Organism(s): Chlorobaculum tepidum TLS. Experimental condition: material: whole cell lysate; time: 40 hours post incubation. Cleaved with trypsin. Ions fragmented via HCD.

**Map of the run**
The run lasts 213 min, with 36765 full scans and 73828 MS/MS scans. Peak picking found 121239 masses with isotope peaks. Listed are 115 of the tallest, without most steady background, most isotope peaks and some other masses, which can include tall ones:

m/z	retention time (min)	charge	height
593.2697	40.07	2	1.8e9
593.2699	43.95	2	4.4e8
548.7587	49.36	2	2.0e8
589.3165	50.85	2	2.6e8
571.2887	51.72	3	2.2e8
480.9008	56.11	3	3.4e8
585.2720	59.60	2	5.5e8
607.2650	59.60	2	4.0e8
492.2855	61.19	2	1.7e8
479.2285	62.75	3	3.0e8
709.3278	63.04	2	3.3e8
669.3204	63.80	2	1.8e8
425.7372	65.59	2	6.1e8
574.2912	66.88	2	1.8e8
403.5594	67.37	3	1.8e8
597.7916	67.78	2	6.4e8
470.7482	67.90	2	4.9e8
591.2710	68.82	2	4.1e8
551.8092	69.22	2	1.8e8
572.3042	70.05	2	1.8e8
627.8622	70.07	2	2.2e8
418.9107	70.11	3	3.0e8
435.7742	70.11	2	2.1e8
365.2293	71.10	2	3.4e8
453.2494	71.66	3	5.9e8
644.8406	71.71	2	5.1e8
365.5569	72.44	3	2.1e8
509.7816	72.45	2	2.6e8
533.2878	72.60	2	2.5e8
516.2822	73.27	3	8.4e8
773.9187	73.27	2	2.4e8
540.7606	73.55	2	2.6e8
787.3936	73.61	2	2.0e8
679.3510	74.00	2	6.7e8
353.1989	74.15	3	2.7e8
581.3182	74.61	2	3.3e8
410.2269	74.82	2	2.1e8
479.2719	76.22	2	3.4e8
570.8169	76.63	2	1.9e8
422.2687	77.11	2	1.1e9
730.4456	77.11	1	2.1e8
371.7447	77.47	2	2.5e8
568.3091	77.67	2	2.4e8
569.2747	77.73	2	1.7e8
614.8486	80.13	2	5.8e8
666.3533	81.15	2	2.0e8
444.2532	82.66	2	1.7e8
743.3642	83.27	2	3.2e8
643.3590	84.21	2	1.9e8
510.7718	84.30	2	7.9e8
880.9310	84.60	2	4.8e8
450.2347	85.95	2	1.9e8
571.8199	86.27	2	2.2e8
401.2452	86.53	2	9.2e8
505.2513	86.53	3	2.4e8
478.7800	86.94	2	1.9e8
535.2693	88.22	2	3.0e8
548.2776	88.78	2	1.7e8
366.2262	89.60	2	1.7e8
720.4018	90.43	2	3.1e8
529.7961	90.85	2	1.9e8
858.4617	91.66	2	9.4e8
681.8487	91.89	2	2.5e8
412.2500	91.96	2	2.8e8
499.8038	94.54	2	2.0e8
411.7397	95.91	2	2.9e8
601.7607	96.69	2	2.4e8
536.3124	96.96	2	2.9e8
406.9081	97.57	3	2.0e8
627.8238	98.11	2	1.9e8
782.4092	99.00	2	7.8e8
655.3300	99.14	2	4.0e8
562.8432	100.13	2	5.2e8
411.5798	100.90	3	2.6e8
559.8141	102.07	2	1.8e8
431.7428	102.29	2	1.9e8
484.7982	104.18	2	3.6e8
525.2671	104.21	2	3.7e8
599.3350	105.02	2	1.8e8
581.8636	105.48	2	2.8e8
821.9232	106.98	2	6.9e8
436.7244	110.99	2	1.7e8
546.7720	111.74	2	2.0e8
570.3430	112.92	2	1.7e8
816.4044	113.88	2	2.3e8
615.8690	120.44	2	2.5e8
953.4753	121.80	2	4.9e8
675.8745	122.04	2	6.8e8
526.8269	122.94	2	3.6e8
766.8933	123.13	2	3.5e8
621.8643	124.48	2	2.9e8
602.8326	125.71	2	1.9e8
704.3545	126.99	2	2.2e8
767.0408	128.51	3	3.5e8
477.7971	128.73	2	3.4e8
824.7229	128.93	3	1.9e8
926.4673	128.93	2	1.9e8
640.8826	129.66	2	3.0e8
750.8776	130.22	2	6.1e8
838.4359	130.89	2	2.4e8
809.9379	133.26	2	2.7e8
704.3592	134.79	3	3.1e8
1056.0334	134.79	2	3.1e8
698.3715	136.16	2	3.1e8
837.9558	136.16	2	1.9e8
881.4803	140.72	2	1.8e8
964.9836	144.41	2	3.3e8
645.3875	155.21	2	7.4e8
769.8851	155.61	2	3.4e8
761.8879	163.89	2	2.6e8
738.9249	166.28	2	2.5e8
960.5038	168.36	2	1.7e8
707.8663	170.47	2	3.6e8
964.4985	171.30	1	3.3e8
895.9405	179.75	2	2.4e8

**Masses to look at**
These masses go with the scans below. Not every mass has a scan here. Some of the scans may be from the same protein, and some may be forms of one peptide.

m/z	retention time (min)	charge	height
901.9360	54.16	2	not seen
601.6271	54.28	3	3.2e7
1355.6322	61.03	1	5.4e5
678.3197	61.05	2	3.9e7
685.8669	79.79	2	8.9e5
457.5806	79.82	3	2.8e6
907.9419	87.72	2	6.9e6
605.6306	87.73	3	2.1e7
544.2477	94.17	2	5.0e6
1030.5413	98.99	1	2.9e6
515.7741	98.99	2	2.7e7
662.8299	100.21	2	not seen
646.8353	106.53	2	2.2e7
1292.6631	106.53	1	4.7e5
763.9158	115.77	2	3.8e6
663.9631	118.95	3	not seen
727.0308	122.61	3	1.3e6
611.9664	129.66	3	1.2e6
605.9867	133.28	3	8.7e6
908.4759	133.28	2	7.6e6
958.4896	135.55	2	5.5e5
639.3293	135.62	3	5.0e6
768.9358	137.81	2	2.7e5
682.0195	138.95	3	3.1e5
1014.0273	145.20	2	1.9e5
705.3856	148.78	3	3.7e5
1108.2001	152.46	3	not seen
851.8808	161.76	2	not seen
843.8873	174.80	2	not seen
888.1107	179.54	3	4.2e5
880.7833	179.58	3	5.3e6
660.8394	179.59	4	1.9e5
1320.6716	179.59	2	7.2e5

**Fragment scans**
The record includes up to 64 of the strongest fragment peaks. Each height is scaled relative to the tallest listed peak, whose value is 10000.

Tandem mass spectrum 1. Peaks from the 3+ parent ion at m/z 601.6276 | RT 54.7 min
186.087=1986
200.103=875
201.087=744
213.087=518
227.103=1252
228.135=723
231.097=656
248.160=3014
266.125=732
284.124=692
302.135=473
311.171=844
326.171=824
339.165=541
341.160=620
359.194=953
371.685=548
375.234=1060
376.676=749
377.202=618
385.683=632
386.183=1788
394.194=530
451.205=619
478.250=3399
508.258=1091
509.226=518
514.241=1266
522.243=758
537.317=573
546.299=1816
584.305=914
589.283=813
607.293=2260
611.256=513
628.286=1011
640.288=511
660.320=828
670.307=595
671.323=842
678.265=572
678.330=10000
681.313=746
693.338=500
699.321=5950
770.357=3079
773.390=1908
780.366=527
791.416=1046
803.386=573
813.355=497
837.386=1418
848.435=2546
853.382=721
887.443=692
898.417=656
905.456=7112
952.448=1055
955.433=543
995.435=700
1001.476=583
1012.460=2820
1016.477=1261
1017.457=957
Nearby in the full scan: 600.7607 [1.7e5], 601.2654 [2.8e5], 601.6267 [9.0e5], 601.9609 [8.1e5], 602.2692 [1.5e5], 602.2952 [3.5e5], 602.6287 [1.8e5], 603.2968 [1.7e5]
Match: TFHQGGAAQGGIAETETK
P(correct): 0.99
Protein: DNA-directed RNA polymerase subunit beta' (rpoC, Q8KG14)
Assigned peaks:
m/z 186.087: internal QG
m/z 200.103: internal AQ
m/z 201.087: internal AE
m/z 213.087: internal ET-H2O
m/z 228.135: internal GGI
m/z 231.097: internal ET
m/z 248.160: y2
m/z 266.125: internal HQ
m/z 284.124: internal AET-H2O
m/z 302.135: internal AET
m/z 341.160: b7-H2O^2
m/z 359.194: y3-H2O
m/z 376.676: b8-H2O^2
m/z 377.202: y3
m/z 385.683: b8^2
m/z 386.183: b3
m/z 478.250: y4
m/z 508.258: y10-H2O^2
m/z 514.241: b4
m/z 589.283: y5-H2O
m/z 607.293: y5
m/z 611.256: b6-NH3
m/z 628.286: b6
m/z 660.320: y6-H2O
m/z 671.323: a7
m/z 678.330: y6
m/z 681.313: b7-H2O
m/z 699.321: b7
m/z 770.357: b8
m/z 791.416: y7
m/z 848.435: y8
m/z 887.443: y9-H2O
m/z 898.417: b9
m/z 905.456: y9
m/z 955.433: b10
m/z 995.435: b11-NH3
m/z 1012.460: b11

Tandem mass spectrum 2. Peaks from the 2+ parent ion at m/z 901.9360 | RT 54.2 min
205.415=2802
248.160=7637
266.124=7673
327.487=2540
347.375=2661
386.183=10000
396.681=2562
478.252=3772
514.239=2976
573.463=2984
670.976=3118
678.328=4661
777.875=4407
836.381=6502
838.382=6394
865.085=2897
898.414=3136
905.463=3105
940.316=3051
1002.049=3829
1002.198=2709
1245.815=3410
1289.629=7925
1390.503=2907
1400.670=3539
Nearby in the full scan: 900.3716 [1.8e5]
The same neutral mass as scan 1, in a different charge state. Shared peaks include scan 1's b3, b4, b9, y2, y4, y6 and y9.
Match: TFHQGGAAQGGIAETETK
P(correct): 0.90
Protein: DNA-directed RNA polymerase subunit beta' (rpoC, Q8KG14)
Assigned peaks:
m/z 248.160: y2
m/z 266.124: internal HQ
m/z 386.183: b3
m/z 478.252: y4
m/z 514.239: b4
m/z 678.328: y6
m/z 777.875: y16^2
m/z 898.414: b9
m/z 905.463: y9
m/z 1289.629: y14
m/z 1400.670: y15-NH3

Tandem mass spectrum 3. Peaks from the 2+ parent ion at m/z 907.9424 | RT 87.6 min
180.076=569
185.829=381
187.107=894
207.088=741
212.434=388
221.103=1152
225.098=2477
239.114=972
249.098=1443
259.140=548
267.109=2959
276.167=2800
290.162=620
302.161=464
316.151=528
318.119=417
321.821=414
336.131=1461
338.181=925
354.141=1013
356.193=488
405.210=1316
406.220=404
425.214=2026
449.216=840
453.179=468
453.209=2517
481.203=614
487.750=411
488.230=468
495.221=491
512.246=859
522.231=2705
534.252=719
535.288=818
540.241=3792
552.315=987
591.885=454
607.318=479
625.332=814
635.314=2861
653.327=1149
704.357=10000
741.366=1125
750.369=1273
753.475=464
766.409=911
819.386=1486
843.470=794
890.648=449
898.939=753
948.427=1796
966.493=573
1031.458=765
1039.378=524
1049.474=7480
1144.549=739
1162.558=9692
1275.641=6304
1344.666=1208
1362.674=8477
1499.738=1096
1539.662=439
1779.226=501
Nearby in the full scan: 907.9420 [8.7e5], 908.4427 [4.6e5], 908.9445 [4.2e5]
Match: SVEHSIITEDGIEETR
P(correct): 0.99
Protein: DNA-directed RNA polymerase subunit beta' (rpoC, Q8KG14)
Assigned peaks:
m/z 187.107: b2
m/z 207.088: internal HS-H2O
m/z 225.098: internal HS
m/z 239.114: internal EH-CO
m/z 249.098: internal EH-H2O
m/z 259.140: y2-NH3
m/z 267.109: internal EH
m/z 276.167: y2
m/z 316.151: b3
m/z 336.131: internal EHS-H2O
m/z 338.181: internal HSI
m/z 354.141: internal EHS
m/z 405.210: y3
m/z 425.214: a4
m/z 453.209: b4
m/z 512.246: a5
m/z 522.231: b5-H2O
m/z 534.252: y4
m/z 540.241: b5
m/z 625.332: a6
m/z 635.314: b6-H2O
m/z 653.327: b6
m/z 704.357: y6
m/z 741.366: y13-H2O^2
m/z 750.369: y13^2
m/z 766.409: b7
m/z 819.386: y7
m/z 898.939: p-H2O^2
m/z 948.427: y8
m/z 1031.458: y9-H2O
m/z 1049.474: y9
m/z 1144.549: y10-H2O
m/z 1162.558: y10
m/z 1275.641: y11
m/z 1344.666: y12-H2O
m/z 1362.674: y12
m/z 1499.738: y13

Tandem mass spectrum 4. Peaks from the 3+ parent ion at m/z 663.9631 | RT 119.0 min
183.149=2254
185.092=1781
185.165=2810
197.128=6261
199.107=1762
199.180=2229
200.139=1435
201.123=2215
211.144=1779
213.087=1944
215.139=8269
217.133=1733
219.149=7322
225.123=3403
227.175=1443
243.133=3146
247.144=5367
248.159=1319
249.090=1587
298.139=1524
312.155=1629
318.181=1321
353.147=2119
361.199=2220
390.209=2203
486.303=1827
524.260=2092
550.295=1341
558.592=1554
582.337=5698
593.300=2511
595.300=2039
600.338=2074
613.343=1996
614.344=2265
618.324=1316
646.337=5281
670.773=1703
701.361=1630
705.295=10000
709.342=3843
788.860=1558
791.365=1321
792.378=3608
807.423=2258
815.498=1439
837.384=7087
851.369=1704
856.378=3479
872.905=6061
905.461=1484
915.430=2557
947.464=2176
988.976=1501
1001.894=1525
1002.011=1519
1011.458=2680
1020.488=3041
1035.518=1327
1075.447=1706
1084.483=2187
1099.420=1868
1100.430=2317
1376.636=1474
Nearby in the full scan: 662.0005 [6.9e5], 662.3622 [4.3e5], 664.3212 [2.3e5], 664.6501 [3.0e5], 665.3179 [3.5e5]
Match: DRDGFNPLYM(ox)M(ox)LDSGAR
P(correct): 0.90
Protein: DNA-directed RNA polymerase subunit beta' (rpoC, Q8KG14)
Assigned peaks:
m/z 353.147: b6^2
m/z 390.209: y4
m/z 618.324: y6
m/z 701.361: y7-CH4SO
m/z 705.295: b6
m/z 851.369: y15-NH3^2
m/z 915.430: b8
m/z 1011.458: y9-CH4SO
m/z 1075.447: y9
Another precursor seems to contribute: ELDLM(ox)NAYWR (2+, m/z 663.81): b2 243.133, y2 361.199, y3 524.260, y4 595.300, y5 709.342, y6 856.378, y8 1084.483

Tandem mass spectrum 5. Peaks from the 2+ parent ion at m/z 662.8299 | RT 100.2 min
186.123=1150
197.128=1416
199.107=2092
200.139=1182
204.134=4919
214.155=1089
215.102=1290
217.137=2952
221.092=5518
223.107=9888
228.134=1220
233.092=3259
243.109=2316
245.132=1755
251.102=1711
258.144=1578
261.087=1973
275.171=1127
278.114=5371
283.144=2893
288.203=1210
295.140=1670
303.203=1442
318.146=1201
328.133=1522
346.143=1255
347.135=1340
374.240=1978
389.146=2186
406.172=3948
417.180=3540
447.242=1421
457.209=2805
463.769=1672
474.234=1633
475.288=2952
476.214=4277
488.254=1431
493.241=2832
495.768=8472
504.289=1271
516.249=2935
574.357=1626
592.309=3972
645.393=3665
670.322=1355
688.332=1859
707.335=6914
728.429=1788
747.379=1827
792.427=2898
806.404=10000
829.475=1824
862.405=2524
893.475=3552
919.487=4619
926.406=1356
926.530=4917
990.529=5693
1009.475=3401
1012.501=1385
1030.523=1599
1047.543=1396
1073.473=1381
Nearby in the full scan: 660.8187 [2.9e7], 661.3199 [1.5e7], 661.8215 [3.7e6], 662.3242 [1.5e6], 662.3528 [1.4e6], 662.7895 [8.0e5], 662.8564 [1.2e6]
Match: YNQIVDVW(diox)QK
P(correct): 0.90
Protein: DNA-directed RNA polymerase subunit beta' (rpoC, Q8KG14)
Assigned peaks:
m/z 258.144: y2-NH3
m/z 261.087: b2-NH3
m/z 275.171: y2
m/z 278.114: b2
m/z 389.146: b3-NH3
m/z 406.172: b3
m/z 476.214: y3-NH3
m/z 493.241: y3
m/z 592.309: y4
m/z 707.335: y5
m/z 806.404: y6
m/z 919.487: y7
m/z 1030.523: y8-NH3
m/z 1047.543: y8

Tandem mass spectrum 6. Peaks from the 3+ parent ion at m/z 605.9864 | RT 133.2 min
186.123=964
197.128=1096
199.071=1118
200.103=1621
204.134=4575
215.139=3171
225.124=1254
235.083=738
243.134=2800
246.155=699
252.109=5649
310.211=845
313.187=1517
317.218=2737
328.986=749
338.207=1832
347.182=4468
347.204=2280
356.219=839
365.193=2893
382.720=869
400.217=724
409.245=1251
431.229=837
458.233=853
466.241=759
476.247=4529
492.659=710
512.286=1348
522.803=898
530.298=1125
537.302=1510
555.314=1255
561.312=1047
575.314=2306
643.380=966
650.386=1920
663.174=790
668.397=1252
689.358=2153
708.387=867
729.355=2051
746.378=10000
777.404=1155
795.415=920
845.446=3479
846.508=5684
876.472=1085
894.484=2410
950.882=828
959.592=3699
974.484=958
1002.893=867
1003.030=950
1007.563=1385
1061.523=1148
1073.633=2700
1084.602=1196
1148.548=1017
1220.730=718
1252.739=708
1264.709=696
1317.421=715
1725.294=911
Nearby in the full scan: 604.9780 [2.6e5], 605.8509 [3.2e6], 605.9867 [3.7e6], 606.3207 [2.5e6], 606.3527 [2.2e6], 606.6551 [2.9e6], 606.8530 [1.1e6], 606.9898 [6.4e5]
Match: ELIAQLSSEVGNVETAR
P(correct): 0.99
Protein: DNA-directed RNA polymerase subunit beta' (rpoC, Q8KG14)
Assigned peaks:
m/z 200.103: internal AQ
m/z 215.139: a2
m/z 225.124: b2-H2O
m/z 243.134: b2
m/z 246.155: y2
m/z 313.187: internal IAQ
m/z 338.207: b3-H2O
m/z 347.204: y3
m/z 356.219: b3
m/z 400.217: internal AQLS
m/z 409.245: b4-H2O
m/z 458.233: y4-H2O
m/z 476.247: y4
m/z 537.302: b5-H2O
m/z 555.314: b5
m/z 575.314: y5
m/z 650.386: b6-H2O
m/z 668.397: b6
m/z 689.358: y6
m/z 729.355: y7-NH3
m/z 746.378: y7
m/z 845.446: y8
m/z 974.484: y9
m/z 1061.523: y10
m/z 1148.548: y11
Another precursor seems to contribute: HNLPVFSVIGK (2+, m/z 605.85): y2 204.134, b2 252.109, y3 317.218, b3 365.193, b5 561.312, b6 708.387, b7 795.415, y8 846.508, b8 894.484, y9 959.592, b9 1007.563, y10 1073.633

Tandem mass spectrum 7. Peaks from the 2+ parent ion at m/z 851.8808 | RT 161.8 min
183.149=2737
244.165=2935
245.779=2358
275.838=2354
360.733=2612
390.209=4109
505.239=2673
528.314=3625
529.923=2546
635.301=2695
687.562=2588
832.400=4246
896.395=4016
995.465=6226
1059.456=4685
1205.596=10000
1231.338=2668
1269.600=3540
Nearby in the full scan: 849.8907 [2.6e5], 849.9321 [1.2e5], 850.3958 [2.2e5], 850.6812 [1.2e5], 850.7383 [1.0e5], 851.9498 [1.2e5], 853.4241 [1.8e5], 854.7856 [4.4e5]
Match: DGFNPLYMM(ox)LDSGAR
P(correct): 0.60
Not ruled out: DGFNPLYM(ox)MLDSGAR (0.30)
Protein: DNA-directed RNA polymerase subunit beta' (rpoC, Q8KG14)
Assigned peaks, taking the likeliest candidate:
m/z 390.209: y4
m/z 505.239: y5
m/z 635.301: y11^2
m/z 832.400: y8-CH4SO
m/z 896.395: y8
m/z 995.465: y9-CH4SO
m/z 1059.456: y9
m/z 1205.596: y11-CH4SO
m/z 1269.600: y11

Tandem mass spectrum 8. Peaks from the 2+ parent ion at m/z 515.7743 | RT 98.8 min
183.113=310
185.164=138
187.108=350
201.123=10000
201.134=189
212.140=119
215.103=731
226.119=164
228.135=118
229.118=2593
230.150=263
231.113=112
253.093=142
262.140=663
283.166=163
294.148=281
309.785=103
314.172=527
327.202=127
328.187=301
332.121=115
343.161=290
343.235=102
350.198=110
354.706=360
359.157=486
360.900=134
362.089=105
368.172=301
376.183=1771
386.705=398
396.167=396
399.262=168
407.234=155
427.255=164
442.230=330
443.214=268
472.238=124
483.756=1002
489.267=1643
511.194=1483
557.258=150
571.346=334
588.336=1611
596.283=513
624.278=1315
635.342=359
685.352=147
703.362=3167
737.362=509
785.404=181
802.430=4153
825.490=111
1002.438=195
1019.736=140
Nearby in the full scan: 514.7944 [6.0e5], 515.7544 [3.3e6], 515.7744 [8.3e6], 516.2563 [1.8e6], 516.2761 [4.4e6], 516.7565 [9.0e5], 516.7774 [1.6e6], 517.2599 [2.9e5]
Match: DIVDVINDK
P(correct): 0.99
Protein: DNA-directed RNA polymerase subunit beta' (rpoC, Q8KG14)
Assigned peaks:
m/z 187.108: internal VD-CO
m/z 201.123: a2
m/z 215.103: internal VD
m/z 228.135: internal IN
m/z 229.118: b2
m/z 262.140: y2
m/z 314.172: internal VDV
m/z 327.202: internal VIN
m/z 328.187: b3
m/z 343.161: internal IND
m/z 359.157: y3-NH3
m/z 376.183: y3
m/z 427.255: internal IVDV
m/z 442.230: internal DVIN
m/z 443.214: b4
m/z 472.238: y4-NH3
m/z 489.267: y4
m/z 588.336: y5
m/z 685.352: y6-H2O
m/z 703.362: y6
m/z 785.404: y7-NH3
m/z 802.430: y7

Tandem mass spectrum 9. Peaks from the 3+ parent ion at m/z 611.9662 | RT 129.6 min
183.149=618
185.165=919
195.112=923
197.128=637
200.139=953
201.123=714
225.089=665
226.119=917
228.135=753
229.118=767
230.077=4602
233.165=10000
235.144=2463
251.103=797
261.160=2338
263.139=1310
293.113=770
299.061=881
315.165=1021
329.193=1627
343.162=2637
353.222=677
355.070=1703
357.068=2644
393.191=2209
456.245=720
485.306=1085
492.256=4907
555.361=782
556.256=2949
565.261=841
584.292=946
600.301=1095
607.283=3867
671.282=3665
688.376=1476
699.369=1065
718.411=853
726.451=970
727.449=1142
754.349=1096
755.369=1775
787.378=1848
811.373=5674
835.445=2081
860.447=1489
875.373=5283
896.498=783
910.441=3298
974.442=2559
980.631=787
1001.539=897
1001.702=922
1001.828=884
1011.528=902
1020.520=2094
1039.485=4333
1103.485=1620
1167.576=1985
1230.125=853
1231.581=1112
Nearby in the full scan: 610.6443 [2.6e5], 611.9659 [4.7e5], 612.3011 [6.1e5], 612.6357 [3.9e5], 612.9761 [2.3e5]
Match: FLDNIKEVGFDYAM(ox)R
P(correct): 0.99
Protein: DNA-directed RNA polymerase subunit beta' (rpoC, Q8KG14)
Assigned peaks:
m/z 233.165: a2
m/z 261.160: b2
m/z 329.193: y3-CH4SO
m/z 343.162: internal LDN
m/z 393.191: y3
m/z 456.245: internal LDNI
m/z 492.256: y4-CH4SO
m/z 556.256: y4
m/z 607.283: y10-H2O^2
m/z 671.282: y5
m/z 754.349: y6-CH4SO
m/z 755.369: y13-CH4SO^2
m/z 787.378: y13^2
m/z 811.373: y7-CH4SO
m/z 860.447: b7
m/z 875.373: y7
m/z 910.441: y8-CH4SO
m/z 974.442: y8
m/z 1039.485: y9-CH4SO
m/z 1103.485: y9
m/z 1167.576: y10-CH4SO
m/z 1231.581: y10

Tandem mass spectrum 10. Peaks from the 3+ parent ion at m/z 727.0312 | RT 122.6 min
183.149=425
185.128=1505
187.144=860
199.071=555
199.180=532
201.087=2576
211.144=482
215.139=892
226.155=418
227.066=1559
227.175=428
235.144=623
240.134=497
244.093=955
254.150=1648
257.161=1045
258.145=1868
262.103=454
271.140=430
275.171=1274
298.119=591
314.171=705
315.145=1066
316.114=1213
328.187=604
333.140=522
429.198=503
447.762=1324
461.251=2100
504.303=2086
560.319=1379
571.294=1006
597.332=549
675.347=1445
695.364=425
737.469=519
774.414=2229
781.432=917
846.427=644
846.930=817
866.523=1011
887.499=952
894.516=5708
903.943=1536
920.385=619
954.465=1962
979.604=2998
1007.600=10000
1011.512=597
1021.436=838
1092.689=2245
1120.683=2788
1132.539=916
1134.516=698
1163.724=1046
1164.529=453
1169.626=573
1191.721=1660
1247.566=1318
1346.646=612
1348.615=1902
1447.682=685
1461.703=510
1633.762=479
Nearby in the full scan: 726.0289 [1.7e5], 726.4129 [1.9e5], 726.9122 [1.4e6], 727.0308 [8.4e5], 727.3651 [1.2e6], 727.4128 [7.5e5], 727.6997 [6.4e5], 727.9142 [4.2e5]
Match: GTLTDNERYNQIVDVWQK
P(correct): 0.99
Protein: DNA-directed RNA polymerase subunit beta' (rpoC, Q8KG14)
Assigned peaks:
m/z 254.150: b3-H2O
m/z 257.161: y2-H2O
m/z 258.145: y2-NH3
m/z 275.171: y2
m/z 314.171: internal VDV
m/z 328.187: internal IVD
m/z 461.251: y3
m/z 560.319: y4
m/z 675.347: y5
m/z 774.414: y6
m/z 846.427: y13^2
m/z 846.930: y13^2 iso1
m/z 887.499: y7
m/z 903.943: y14^2
m/z 954.465: y15^2
m/z 1164.529: b10

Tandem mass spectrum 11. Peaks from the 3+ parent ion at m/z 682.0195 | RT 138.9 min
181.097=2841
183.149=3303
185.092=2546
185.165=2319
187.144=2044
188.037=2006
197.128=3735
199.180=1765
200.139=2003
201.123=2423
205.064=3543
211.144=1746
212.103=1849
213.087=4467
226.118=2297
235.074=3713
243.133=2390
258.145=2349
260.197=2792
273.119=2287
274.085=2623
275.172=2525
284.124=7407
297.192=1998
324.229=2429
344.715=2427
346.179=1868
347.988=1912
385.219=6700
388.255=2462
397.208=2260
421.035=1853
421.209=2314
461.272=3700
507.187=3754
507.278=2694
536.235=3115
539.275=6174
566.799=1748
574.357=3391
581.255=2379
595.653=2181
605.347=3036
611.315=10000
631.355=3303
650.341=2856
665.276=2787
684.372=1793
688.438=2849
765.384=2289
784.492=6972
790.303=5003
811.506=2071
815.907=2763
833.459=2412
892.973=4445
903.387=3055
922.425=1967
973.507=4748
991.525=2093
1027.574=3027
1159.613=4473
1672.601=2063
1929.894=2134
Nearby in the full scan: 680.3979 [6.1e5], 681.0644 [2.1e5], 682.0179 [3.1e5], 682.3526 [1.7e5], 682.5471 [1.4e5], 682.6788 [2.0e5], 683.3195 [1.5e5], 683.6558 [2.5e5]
Match: SM(ox)SGQPGEIIENPIISNLK selected as M+1
P(correct): 0.99
Protein: DNA-directed RNA polymerase subunit beta' (rpoC, Q8KG14)
Assigned peaks:
m/z 235.074: b2
m/z 260.197: y2
m/z 461.272: y4
m/z 507.187: b5
m/z 574.357: y5
m/z 784.492: y7
m/z 790.303: b8
m/z 903.387: b9
m/z 1027.574: y9

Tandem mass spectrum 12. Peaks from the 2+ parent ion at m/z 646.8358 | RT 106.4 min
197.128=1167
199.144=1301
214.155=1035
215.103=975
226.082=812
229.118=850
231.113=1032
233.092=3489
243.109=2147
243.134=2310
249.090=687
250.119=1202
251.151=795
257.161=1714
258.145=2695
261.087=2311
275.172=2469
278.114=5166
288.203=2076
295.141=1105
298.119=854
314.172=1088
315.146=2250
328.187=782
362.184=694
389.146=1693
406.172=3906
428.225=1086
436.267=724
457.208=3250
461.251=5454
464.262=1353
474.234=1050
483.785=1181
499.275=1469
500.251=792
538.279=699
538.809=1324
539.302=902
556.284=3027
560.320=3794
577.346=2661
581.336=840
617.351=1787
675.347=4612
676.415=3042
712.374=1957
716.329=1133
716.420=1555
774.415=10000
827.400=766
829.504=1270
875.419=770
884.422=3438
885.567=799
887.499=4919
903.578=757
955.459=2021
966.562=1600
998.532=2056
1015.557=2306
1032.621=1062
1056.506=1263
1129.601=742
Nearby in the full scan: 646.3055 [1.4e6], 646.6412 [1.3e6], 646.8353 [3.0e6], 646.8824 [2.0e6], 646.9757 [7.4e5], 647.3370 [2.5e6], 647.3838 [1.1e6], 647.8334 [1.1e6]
Against scan 5, this peptide measures about 31.99 Da lighter. The peaks in common include that scan's b2, b3 and y2. Moved by the same mass: that scan's y3 to 461.251, y4 to 560.320, y5 to 675.347, y6 to 774.415, y7 to 887.499.
Match: YNQIVDVWQK
P(correct): 0.99
Protein: DNA-directed RNA polymerase subunit beta' (rpoC, Q8KG14)
Assigned peaks:
m/z 215.103: internal VD
m/z 243.109: internal NQ
m/z 250.119: a2
m/z 257.161: y2-H2O
m/z 258.145: y2-NH3
m/z 261.087: b2-NH3
m/z 275.172: y2
m/z 278.114: b2
m/z 314.172: internal VDV
m/z 315.146: internal WQ
m/z 328.187: internal IVD
m/z 389.146: b3-NH3
m/z 406.172: b3
m/z 461.251: y3
m/z 499.275: y8-H2O^2
m/z 500.251: internal VDVW
m/z 560.320: y4
m/z 675.347: y5
m/z 716.329: b6-NH3
m/z 774.415: y6
m/z 887.499: y7
m/z 998.532: y8-NH3
m/z 1015.557: y8
m/z 1129.601: y9
Another precursor seems to contribute: VVQHLVKVEEL (2+, m/z 646.88): b2 199.144, b4 464.262, b5 577.346, y5 617.351, b6 676.415, y6 716.420, y7 829.504, b8 903.578, y8 966.562, b9 1032.621

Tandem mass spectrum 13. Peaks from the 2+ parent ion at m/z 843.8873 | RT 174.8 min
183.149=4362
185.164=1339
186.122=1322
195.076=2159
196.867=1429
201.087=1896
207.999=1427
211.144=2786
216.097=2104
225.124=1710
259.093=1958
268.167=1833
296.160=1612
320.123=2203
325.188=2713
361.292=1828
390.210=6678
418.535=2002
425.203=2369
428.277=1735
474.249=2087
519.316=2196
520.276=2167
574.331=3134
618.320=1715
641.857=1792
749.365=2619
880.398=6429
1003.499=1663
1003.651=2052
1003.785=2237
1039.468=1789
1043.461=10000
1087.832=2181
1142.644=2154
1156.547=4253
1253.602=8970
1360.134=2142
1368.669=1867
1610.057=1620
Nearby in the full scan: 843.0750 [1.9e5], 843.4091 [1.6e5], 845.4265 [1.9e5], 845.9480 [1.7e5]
Match: DGFNPLYMMLDSGAR
P(correct): 0.99
Protein: DNA-directed RNA polymerase subunit beta' (rpoC, Q8KG14)
Assigned peaks:
m/z 216.097: internal SGA
m/z 320.123: b3
m/z 325.188: internal NPL
m/z 390.210: y4
m/z 618.320: y6
m/z 749.365: y7
m/z 880.398: y8
m/z 1043.461: y9
m/z 1156.547: y10
m/z 1253.602: y11

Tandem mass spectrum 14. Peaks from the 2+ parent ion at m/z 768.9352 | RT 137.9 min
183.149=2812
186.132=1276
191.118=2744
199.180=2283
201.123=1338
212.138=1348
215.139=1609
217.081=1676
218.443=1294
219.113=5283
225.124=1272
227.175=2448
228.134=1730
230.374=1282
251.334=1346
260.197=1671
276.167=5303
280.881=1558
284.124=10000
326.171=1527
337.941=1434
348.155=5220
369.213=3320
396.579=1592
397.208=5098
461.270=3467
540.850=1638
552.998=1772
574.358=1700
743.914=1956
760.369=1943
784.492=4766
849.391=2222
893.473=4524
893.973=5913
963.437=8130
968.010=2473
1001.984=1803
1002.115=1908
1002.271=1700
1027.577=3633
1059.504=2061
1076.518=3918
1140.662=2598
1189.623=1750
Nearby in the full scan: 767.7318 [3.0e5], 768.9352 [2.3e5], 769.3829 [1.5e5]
Match: PGEIIENPIISNLK
P(correct): 0.99
Protein: DNA-directed RNA polymerase subunit beta' (rpoC, Q8KG14)
Assigned peaks:
m/z 260.197: y2
m/z 284.124: b3
m/z 369.213: a4
m/z 397.208: b4
m/z 461.270: y4
m/z 574.358: y5
m/z 784.492: y7
m/z 1027.577: y9
m/z 1140.662: y10

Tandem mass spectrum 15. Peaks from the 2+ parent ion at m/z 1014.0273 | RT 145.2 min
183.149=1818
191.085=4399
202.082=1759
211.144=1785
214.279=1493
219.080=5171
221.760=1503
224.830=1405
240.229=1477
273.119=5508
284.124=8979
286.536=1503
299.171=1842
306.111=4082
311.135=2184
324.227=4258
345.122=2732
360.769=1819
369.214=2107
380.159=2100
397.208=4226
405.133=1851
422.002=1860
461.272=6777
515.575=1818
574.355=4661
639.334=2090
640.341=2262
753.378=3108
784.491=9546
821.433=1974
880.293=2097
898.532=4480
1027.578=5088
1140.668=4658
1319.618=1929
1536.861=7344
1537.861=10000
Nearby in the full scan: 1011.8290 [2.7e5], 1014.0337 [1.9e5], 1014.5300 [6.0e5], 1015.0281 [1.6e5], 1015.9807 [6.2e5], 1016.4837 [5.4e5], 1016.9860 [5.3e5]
Relative to scan 14, this peptide measures about 490.18 Da heavier. Shared peaks include that scan's y4, y5, y7, y9 and y10.
Match: SMSGQPGEIIENPIISNLK
P(correct): 0.99
Protein: DNA-directed RNA polymerase subunit beta' (rpoC, Q8KG14)
Assigned peaks:
m/z 183.149: internal PI-CO
m/z 191.085: a2
m/z 202.082: internal SN
m/z 211.144: internal PI
m/z 219.080: b2
m/z 273.119: internal SGQ
m/z 284.124: internal PGE
m/z 306.111: b3
m/z 324.227: internal PII
m/z 345.122: b4-H2O
m/z 397.208: internal PGEI
m/z 461.272: y4
m/z 574.355: y5
m/z 639.334: internal PGEIIE
m/z 784.491: y7
m/z 898.532: y8
m/z 1027.578: y9
m/z 1140.668: y10
m/z 1536.861: y14
m/z 1537.861: y14 iso1

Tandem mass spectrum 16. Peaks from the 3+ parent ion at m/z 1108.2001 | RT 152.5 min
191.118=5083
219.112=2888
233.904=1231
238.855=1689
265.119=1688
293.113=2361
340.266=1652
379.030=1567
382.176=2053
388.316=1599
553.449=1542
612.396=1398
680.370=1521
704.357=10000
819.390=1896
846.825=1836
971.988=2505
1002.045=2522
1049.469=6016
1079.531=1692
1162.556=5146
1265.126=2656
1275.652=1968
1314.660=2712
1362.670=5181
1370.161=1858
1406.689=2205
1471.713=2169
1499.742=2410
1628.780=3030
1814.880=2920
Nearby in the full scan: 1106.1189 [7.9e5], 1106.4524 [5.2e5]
Compared with scan 3, the neutral mass is about 1507.71 Da heavier. The peaks in common include scan 3's y6, y7, y9, y10, y11, y12 and y13.
Match: AFYEGQVELEDVKSVEHSIITEDGIEETR
P(correct): 0.90
Protein: DNA-directed RNA polymerase subunit beta' (rpoC, Q8KG14)
Assigned peaks:
m/z 191.118: a2
m/z 219.112: b2
m/z 265.119: internal YE-CO
m/z 293.113: internal YE
m/z 382.176: b3
m/z 704.357: y6
m/z 819.390: y7
m/z 971.988: y17^2
m/z 1049.469: y9
m/z 1162.556: y10
m/z 1275.652: y11
m/z 1362.670: y12
m/z 1406.689: y25^2
m/z 1499.742: y13
m/z 1628.780: y14
m/z 1814.880: y16

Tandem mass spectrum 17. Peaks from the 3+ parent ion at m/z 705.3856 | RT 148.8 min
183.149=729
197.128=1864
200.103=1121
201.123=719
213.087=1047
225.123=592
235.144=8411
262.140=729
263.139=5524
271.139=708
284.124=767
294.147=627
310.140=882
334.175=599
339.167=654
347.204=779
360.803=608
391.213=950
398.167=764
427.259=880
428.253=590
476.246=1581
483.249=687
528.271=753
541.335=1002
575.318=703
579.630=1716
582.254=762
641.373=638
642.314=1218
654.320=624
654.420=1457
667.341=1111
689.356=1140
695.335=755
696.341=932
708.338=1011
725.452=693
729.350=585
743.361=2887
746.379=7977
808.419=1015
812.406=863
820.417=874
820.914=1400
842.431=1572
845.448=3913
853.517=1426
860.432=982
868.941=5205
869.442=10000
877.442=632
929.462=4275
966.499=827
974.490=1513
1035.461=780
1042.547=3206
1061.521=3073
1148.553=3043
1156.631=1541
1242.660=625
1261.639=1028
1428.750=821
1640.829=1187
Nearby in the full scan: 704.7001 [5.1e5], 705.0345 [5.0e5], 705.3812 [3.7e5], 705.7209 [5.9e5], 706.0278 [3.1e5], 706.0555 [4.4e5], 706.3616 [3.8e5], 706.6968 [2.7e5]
Against scan 6, this peptide measures about 298.20 Da heavier. The peaks in common include that scan's y4, y5, y6, y7, y8, y9, y10 and y11. Shifted by that mass: that scan's b2 to 541.335 (b5 here), b3 to 654.420 (b6 here), b5 to 853.517 (b8 here).
Match: VAKELIAQLSSEVGNVETAR
P(correct): 0.99
Protein: DNA-directed RNA polymerase subunit beta' (rpoC, Q8KG14)
Assigned peaks:
m/z 271.139: internal VGN
m/z 347.204: y3
m/z 427.259: b8^2
m/z 428.253: b4
m/z 476.246: y4
m/z 541.335: b5
m/z 575.318: y5
m/z 654.420: b6
m/z 689.356: y6
m/z 725.452: b7
m/z 729.350: y7-NH3
m/z 746.379: y7
m/z 845.448: y8
m/z 853.517: b8
m/z 974.490: y9
m/z 1061.521: y10
m/z 1148.553: y11
m/z 1261.639: y12

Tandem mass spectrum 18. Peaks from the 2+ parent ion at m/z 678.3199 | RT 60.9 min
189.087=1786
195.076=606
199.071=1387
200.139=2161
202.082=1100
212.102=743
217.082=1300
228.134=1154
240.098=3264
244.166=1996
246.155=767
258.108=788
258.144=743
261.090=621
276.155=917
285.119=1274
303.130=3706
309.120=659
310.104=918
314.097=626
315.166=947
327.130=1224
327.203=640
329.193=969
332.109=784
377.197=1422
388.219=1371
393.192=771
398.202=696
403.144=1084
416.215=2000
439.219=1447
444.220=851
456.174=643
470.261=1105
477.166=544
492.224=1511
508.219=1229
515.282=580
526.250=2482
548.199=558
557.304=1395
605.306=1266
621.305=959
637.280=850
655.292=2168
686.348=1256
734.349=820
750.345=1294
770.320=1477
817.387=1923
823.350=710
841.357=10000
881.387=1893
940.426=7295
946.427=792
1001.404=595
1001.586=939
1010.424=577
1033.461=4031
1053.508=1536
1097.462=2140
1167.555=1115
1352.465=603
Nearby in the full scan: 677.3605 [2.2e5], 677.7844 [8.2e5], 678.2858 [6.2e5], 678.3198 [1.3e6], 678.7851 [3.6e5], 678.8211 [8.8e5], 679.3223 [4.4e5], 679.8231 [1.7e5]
Match: TSNLVADESYEK
P(correct): 0.99
Protein: DNA-directed RNA polymerase subunit beta' (rpoC, Q8KG14)
Assigned peaks:
m/z 189.087: b2
m/z 199.071: internal ES-H2O
m/z 200.139: internal NL-CO
m/z 202.082: internal SN
m/z 217.082: internal ES
m/z 228.134: internal NL
m/z 258.144: y2-H2O
m/z 276.155: y2
m/z 285.119: b3-H2O
m/z 303.130: b3
m/z 314.097: internal DES-H2O
m/z 315.166: internal SNL
m/z 327.203: internal NLV
m/z 332.109: internal DES
m/z 388.219: a4
m/z 398.202: b4-H2O
m/z 403.144: internal ADES
m/z 416.215: b4
m/z 439.219: y3
m/z 515.282: b5
m/z 526.250: y4
m/z 637.280: y5-H2O
m/z 655.292: y5
m/z 770.320: y6
m/z 823.350: y7-H2O
m/z 841.357: y7
m/z 940.426: y8
m/z 1053.508: y9
m/z 1167.555: y10
Another precursor seems to contribute: EQSEM(ox)EIDMAR (2+, m/z 677.78): y2 246.155, b2 258.108, y3 377.197, y4 492.224, y5 605.306, y6 734.349, y7 881.387, y8 1010.424, y9 1097.462

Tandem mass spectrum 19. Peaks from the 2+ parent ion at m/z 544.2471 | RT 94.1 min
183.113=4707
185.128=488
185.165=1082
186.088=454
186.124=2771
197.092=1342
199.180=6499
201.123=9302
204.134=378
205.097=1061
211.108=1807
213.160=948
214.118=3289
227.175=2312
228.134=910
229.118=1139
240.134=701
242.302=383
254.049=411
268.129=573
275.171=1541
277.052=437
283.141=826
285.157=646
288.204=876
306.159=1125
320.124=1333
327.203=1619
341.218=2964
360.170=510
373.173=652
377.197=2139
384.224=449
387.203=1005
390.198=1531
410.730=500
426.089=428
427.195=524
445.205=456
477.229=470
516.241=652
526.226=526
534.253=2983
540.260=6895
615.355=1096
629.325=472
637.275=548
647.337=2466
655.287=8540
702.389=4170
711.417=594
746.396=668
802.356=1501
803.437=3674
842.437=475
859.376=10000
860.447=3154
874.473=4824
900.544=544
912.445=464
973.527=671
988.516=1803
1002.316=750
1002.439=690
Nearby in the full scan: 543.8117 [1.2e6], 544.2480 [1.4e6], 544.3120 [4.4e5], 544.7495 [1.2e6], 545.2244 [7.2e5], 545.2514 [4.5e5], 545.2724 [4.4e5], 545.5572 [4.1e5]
Match: EVGFDYAMR
P(correct): 0.99
Protein: DNA-directed RNA polymerase subunit beta' (rpoC, Q8KG14)
Assigned peaks:
m/z 201.123: a2
m/z 211.108: b2-H2O
m/z 229.118: b2
m/z 268.129: b3-H2O
m/z 306.159: y2
m/z 320.124: internal GFD
m/z 360.170: y3-NH3
m/z 377.197: y3
m/z 540.260: y4
m/z 637.275: y5-H2O
m/z 655.287: y5
m/z 802.356: y6
m/z 859.376: y7

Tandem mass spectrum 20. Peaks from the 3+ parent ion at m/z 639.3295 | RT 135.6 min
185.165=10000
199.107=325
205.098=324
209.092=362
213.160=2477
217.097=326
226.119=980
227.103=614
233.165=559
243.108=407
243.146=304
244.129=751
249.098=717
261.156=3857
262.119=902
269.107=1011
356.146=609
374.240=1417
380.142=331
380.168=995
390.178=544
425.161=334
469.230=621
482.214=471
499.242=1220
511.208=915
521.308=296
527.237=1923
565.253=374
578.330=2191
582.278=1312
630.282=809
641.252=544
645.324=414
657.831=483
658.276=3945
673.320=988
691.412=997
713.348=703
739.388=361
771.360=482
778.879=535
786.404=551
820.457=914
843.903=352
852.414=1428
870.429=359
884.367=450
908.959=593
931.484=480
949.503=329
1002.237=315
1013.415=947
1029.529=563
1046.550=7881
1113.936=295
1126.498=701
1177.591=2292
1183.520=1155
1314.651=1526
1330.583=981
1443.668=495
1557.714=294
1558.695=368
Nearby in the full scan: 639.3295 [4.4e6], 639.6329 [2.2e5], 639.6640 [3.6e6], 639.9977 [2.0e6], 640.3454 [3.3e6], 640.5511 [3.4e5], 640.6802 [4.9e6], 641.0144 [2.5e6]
Match: VIFNQHMPEEIGFINK
P(correct): 0.99
Protein: DNA-directed RNA polymerase subunit beta' (rpoC, Q8KG14)
Assigned peaks:
m/z 185.165: a2
m/z 199.107: internal PE-CO
m/z 205.098: internal GF
m/z 209.092: internal PE-H2O
m/z 213.160: b2
m/z 227.103: internal PE
m/z 243.108: internal NQ
m/z 243.146: y2-H2O
m/z 244.129: y2-NH3
m/z 261.156: y2
m/z 262.119: internal FN
m/z 269.107: internal HM
m/z 356.146: internal PEE
m/z 374.240: y3
m/z 380.168: internal NQH
m/z 390.178: internal FNQ
m/z 469.230: internal PEEI
m/z 511.208: internal NQHM
m/z 521.308: y4
m/z 527.237: internal FNQH
m/z 578.330: y5
m/z 657.831: y11^2
m/z 673.320: internal PEEIGF
m/z 691.412: y6
m/z 713.348: y12-NH3^2
m/z 739.388: b6
m/z 778.879: y13^2
m/z 820.457: y7
m/z 843.903: y14-NH3^2
m/z 852.414: y14^2
m/z 870.429: b7
m/z 908.959: y15^2
m/z 931.484: y8-H2O
m/z 949.503: y8
m/z 1029.529: y9-NH3
m/z 1046.550: y9
m/z 1177.591: y10
m/z 1314.651: y11

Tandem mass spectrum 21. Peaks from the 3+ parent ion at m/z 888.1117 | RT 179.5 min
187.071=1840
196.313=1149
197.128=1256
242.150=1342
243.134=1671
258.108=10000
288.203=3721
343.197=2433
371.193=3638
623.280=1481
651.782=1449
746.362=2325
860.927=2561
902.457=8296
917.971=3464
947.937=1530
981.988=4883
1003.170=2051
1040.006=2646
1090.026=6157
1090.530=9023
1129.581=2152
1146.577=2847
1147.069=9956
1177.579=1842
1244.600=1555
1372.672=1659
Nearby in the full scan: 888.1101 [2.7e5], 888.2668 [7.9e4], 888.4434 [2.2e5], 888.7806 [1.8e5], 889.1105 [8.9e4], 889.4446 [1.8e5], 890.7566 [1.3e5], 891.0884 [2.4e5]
Match: AGEIITDELAAAIQDNIGVEEAEIR and a sodium ion in place of a proton (+21.982 Da), position not fixed by the fragments
P(correct): 0.40
Not ruled out: anything else (0.60)
Protein: DNA-directed RNA polymerase subunit beta' (rpoC, Q8KG14), if the peptide is right
Assigned peaks:
m/z 187.071: internal GE
m/z 242.150: internal IQ
m/z 243.134: internal EI
m/z 258.108: b3
m/z 288.203: y2
m/z 343.197: a4
m/z 371.193: b4
m/z 746.362: y6
m/z 902.457: y8
m/z 981.988: y18^2
m/z 1090.026: y20^2
m/z 1090.530: y20^2 iso1
m/z 1129.581: y10
m/z 1146.577: y21^2
m/z 1177.579: b12
m/z 1244.600: y11
m/z 1372.672: y12

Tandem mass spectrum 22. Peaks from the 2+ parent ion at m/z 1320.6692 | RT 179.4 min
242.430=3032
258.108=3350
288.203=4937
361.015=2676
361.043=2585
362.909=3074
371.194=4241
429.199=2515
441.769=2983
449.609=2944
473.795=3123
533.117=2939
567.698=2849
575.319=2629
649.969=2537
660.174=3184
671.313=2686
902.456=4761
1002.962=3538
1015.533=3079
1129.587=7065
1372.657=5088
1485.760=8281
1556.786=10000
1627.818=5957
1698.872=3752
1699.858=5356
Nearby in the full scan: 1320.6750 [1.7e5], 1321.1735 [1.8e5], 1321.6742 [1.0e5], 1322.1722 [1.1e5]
Match: AGEIITDELAAAIQDNIGVEEAEIR
P(correct): 0.90
Protein: DNA-directed RNA polymerase subunit beta' (rpoC, Q8KG14)
Assigned peaks:
m/z 258.108: b3
m/z 288.203: y2
m/z 371.194: b4
m/z 429.199: internal DELA
m/z 902.456: y8
m/z 1015.533: y9
m/z 1129.587: y10
m/z 1372.657: y12
m/z 1485.760: y13
m/z 1556.786: y14
m/z 1627.818: y15
m/z 1698.872: y16

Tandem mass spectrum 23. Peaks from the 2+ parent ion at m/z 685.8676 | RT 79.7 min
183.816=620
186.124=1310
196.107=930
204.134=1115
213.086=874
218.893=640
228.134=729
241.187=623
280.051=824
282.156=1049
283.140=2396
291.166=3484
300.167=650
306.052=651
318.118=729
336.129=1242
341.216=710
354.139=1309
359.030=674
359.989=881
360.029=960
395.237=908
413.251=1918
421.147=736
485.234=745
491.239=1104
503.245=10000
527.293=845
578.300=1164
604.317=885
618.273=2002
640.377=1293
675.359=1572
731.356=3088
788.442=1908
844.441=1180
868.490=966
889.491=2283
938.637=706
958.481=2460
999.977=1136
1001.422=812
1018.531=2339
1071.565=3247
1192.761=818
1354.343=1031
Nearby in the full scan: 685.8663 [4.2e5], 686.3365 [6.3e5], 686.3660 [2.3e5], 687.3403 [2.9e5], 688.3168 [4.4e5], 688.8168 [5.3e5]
Match: NGKLNIIDPDSGK
P(correct): 0.99
Protein: DNA-directed RNA polymerase subunit beta' (rpoC, Q8KG14)
Assigned peaks:
m/z 186.124: y2-H2O
m/z 204.134: y2
m/z 213.086: internal DP
m/z 228.134: internal LN
m/z 282.156: b3-H2O
m/z 283.140: b3-NH3
m/z 291.166: y3
m/z 300.167: b3
m/z 341.216: internal LNI
m/z 395.237: b4-H2O
m/z 413.251: b4
m/z 485.234: y5-H2O
m/z 503.245: y5
m/z 527.293: b5
m/z 618.273: y6
m/z 640.377: b6
m/z 731.356: y7
m/z 844.441: y8
m/z 868.490: b8
m/z 958.481: y9
m/z 1071.565: y10
Another precursor seems to contribute: ESHETLAIAMNR (2+, m/z 686.34): b3 354.139, y4 491.239, y6 675.359, y7 788.442, y8 889.491, y9 1018.531

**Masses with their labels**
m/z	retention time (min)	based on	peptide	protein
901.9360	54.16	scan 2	TFHQGGAAQGGIAETETK	rpoC
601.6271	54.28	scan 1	TFHQGGAAQGGIAETETK	rpoC
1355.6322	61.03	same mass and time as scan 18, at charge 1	TSNLVADESYEK	rpoC
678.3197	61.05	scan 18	TSNLVADESYEK	rpoC
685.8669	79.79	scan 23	NGKLNIIDPDSGK	rpoC
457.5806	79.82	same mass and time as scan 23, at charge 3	NGKLNIIDPDSGK	rpoC
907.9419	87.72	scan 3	SVEHSIITEDGIEETR	rpoC
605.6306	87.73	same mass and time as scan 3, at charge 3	SVEHSIITEDGIEETR	rpoC
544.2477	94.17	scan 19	EVGFDYAMR	rpoC
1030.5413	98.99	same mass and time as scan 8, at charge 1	DIVDVINDK	rpoC
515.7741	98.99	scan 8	DIVDVINDK	rpoC
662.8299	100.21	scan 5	YNQIVDVW(diox)QK	rpoC
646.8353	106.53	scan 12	YNQIVDVWQK	rpoC
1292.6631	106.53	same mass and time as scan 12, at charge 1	YNQIVDVWQK	rpoC
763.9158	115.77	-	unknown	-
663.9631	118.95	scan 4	DRDGFNPLYM(ox)M(ox)LDSGAR	rpoC
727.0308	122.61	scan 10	GTLTDNERYNQIVDVWQK	rpoC
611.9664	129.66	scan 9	FLDNIKEVGFDYAM(ox)R	rpoC
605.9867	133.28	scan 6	ELIAQLSSEVGNVETAR	rpoC
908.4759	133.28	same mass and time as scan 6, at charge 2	ELIAQLSSEVGNVETAR	rpoC
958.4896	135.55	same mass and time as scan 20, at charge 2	VIFNQHMPEEIGFINK	rpoC
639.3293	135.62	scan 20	VIFNQHMPEEIGFINK	rpoC
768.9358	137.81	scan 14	PGEIIENPIISNLK	rpoC
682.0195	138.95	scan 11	SM(ox)SGQPGEIIENPIISNLK selected as M+1	rpoC
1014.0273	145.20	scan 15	SMSGQPGEIIENPIISNLK	rpoC
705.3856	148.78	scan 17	VAKELIAQLSSEVGNVETAR	rpoC
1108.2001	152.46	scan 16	AFYEGQVELEDVKSVEHSIITEDGIEETR	rpoC
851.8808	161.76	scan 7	DGFNPLYMM(ox)LDSGAR (site uncertain)	rpoC
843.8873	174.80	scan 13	DGFNPLYMMLDSGAR	rpoC
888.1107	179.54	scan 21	AGEIITDELAAAIQDNIGVEEAEIR + a sodium ion in place of a proton (+21.982 Da) (site open) (only a guess)	rpoC, if the peptide is right
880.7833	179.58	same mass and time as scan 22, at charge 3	AGEIITDELAAAIQDNIGVEEAEIR	rpoC
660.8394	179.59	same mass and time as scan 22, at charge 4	AGEIITDELAAAIQDNIGVEEAEIR	rpoC
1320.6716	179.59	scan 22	AGEIITDELAAAIQDNIGVEEAEIR	rpoC

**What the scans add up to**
- Scans 1, 2, 3, 4, 5, 6, 7, 8, 9, 10, 11, 12, 13, 14, 15, 16, 17, 18, 19, 20, 22 and 23: 18 peptides of DNA-directed RNA polymerase subunit beta' (rpoC, Q8KG14). These scans cover residues 637-652, 658-692, 729-758, 762-778, 800-818, 902-910, 915-939, 990-1036 and 1043-1055 of its 1490 residues. Scan 21 may belong here too.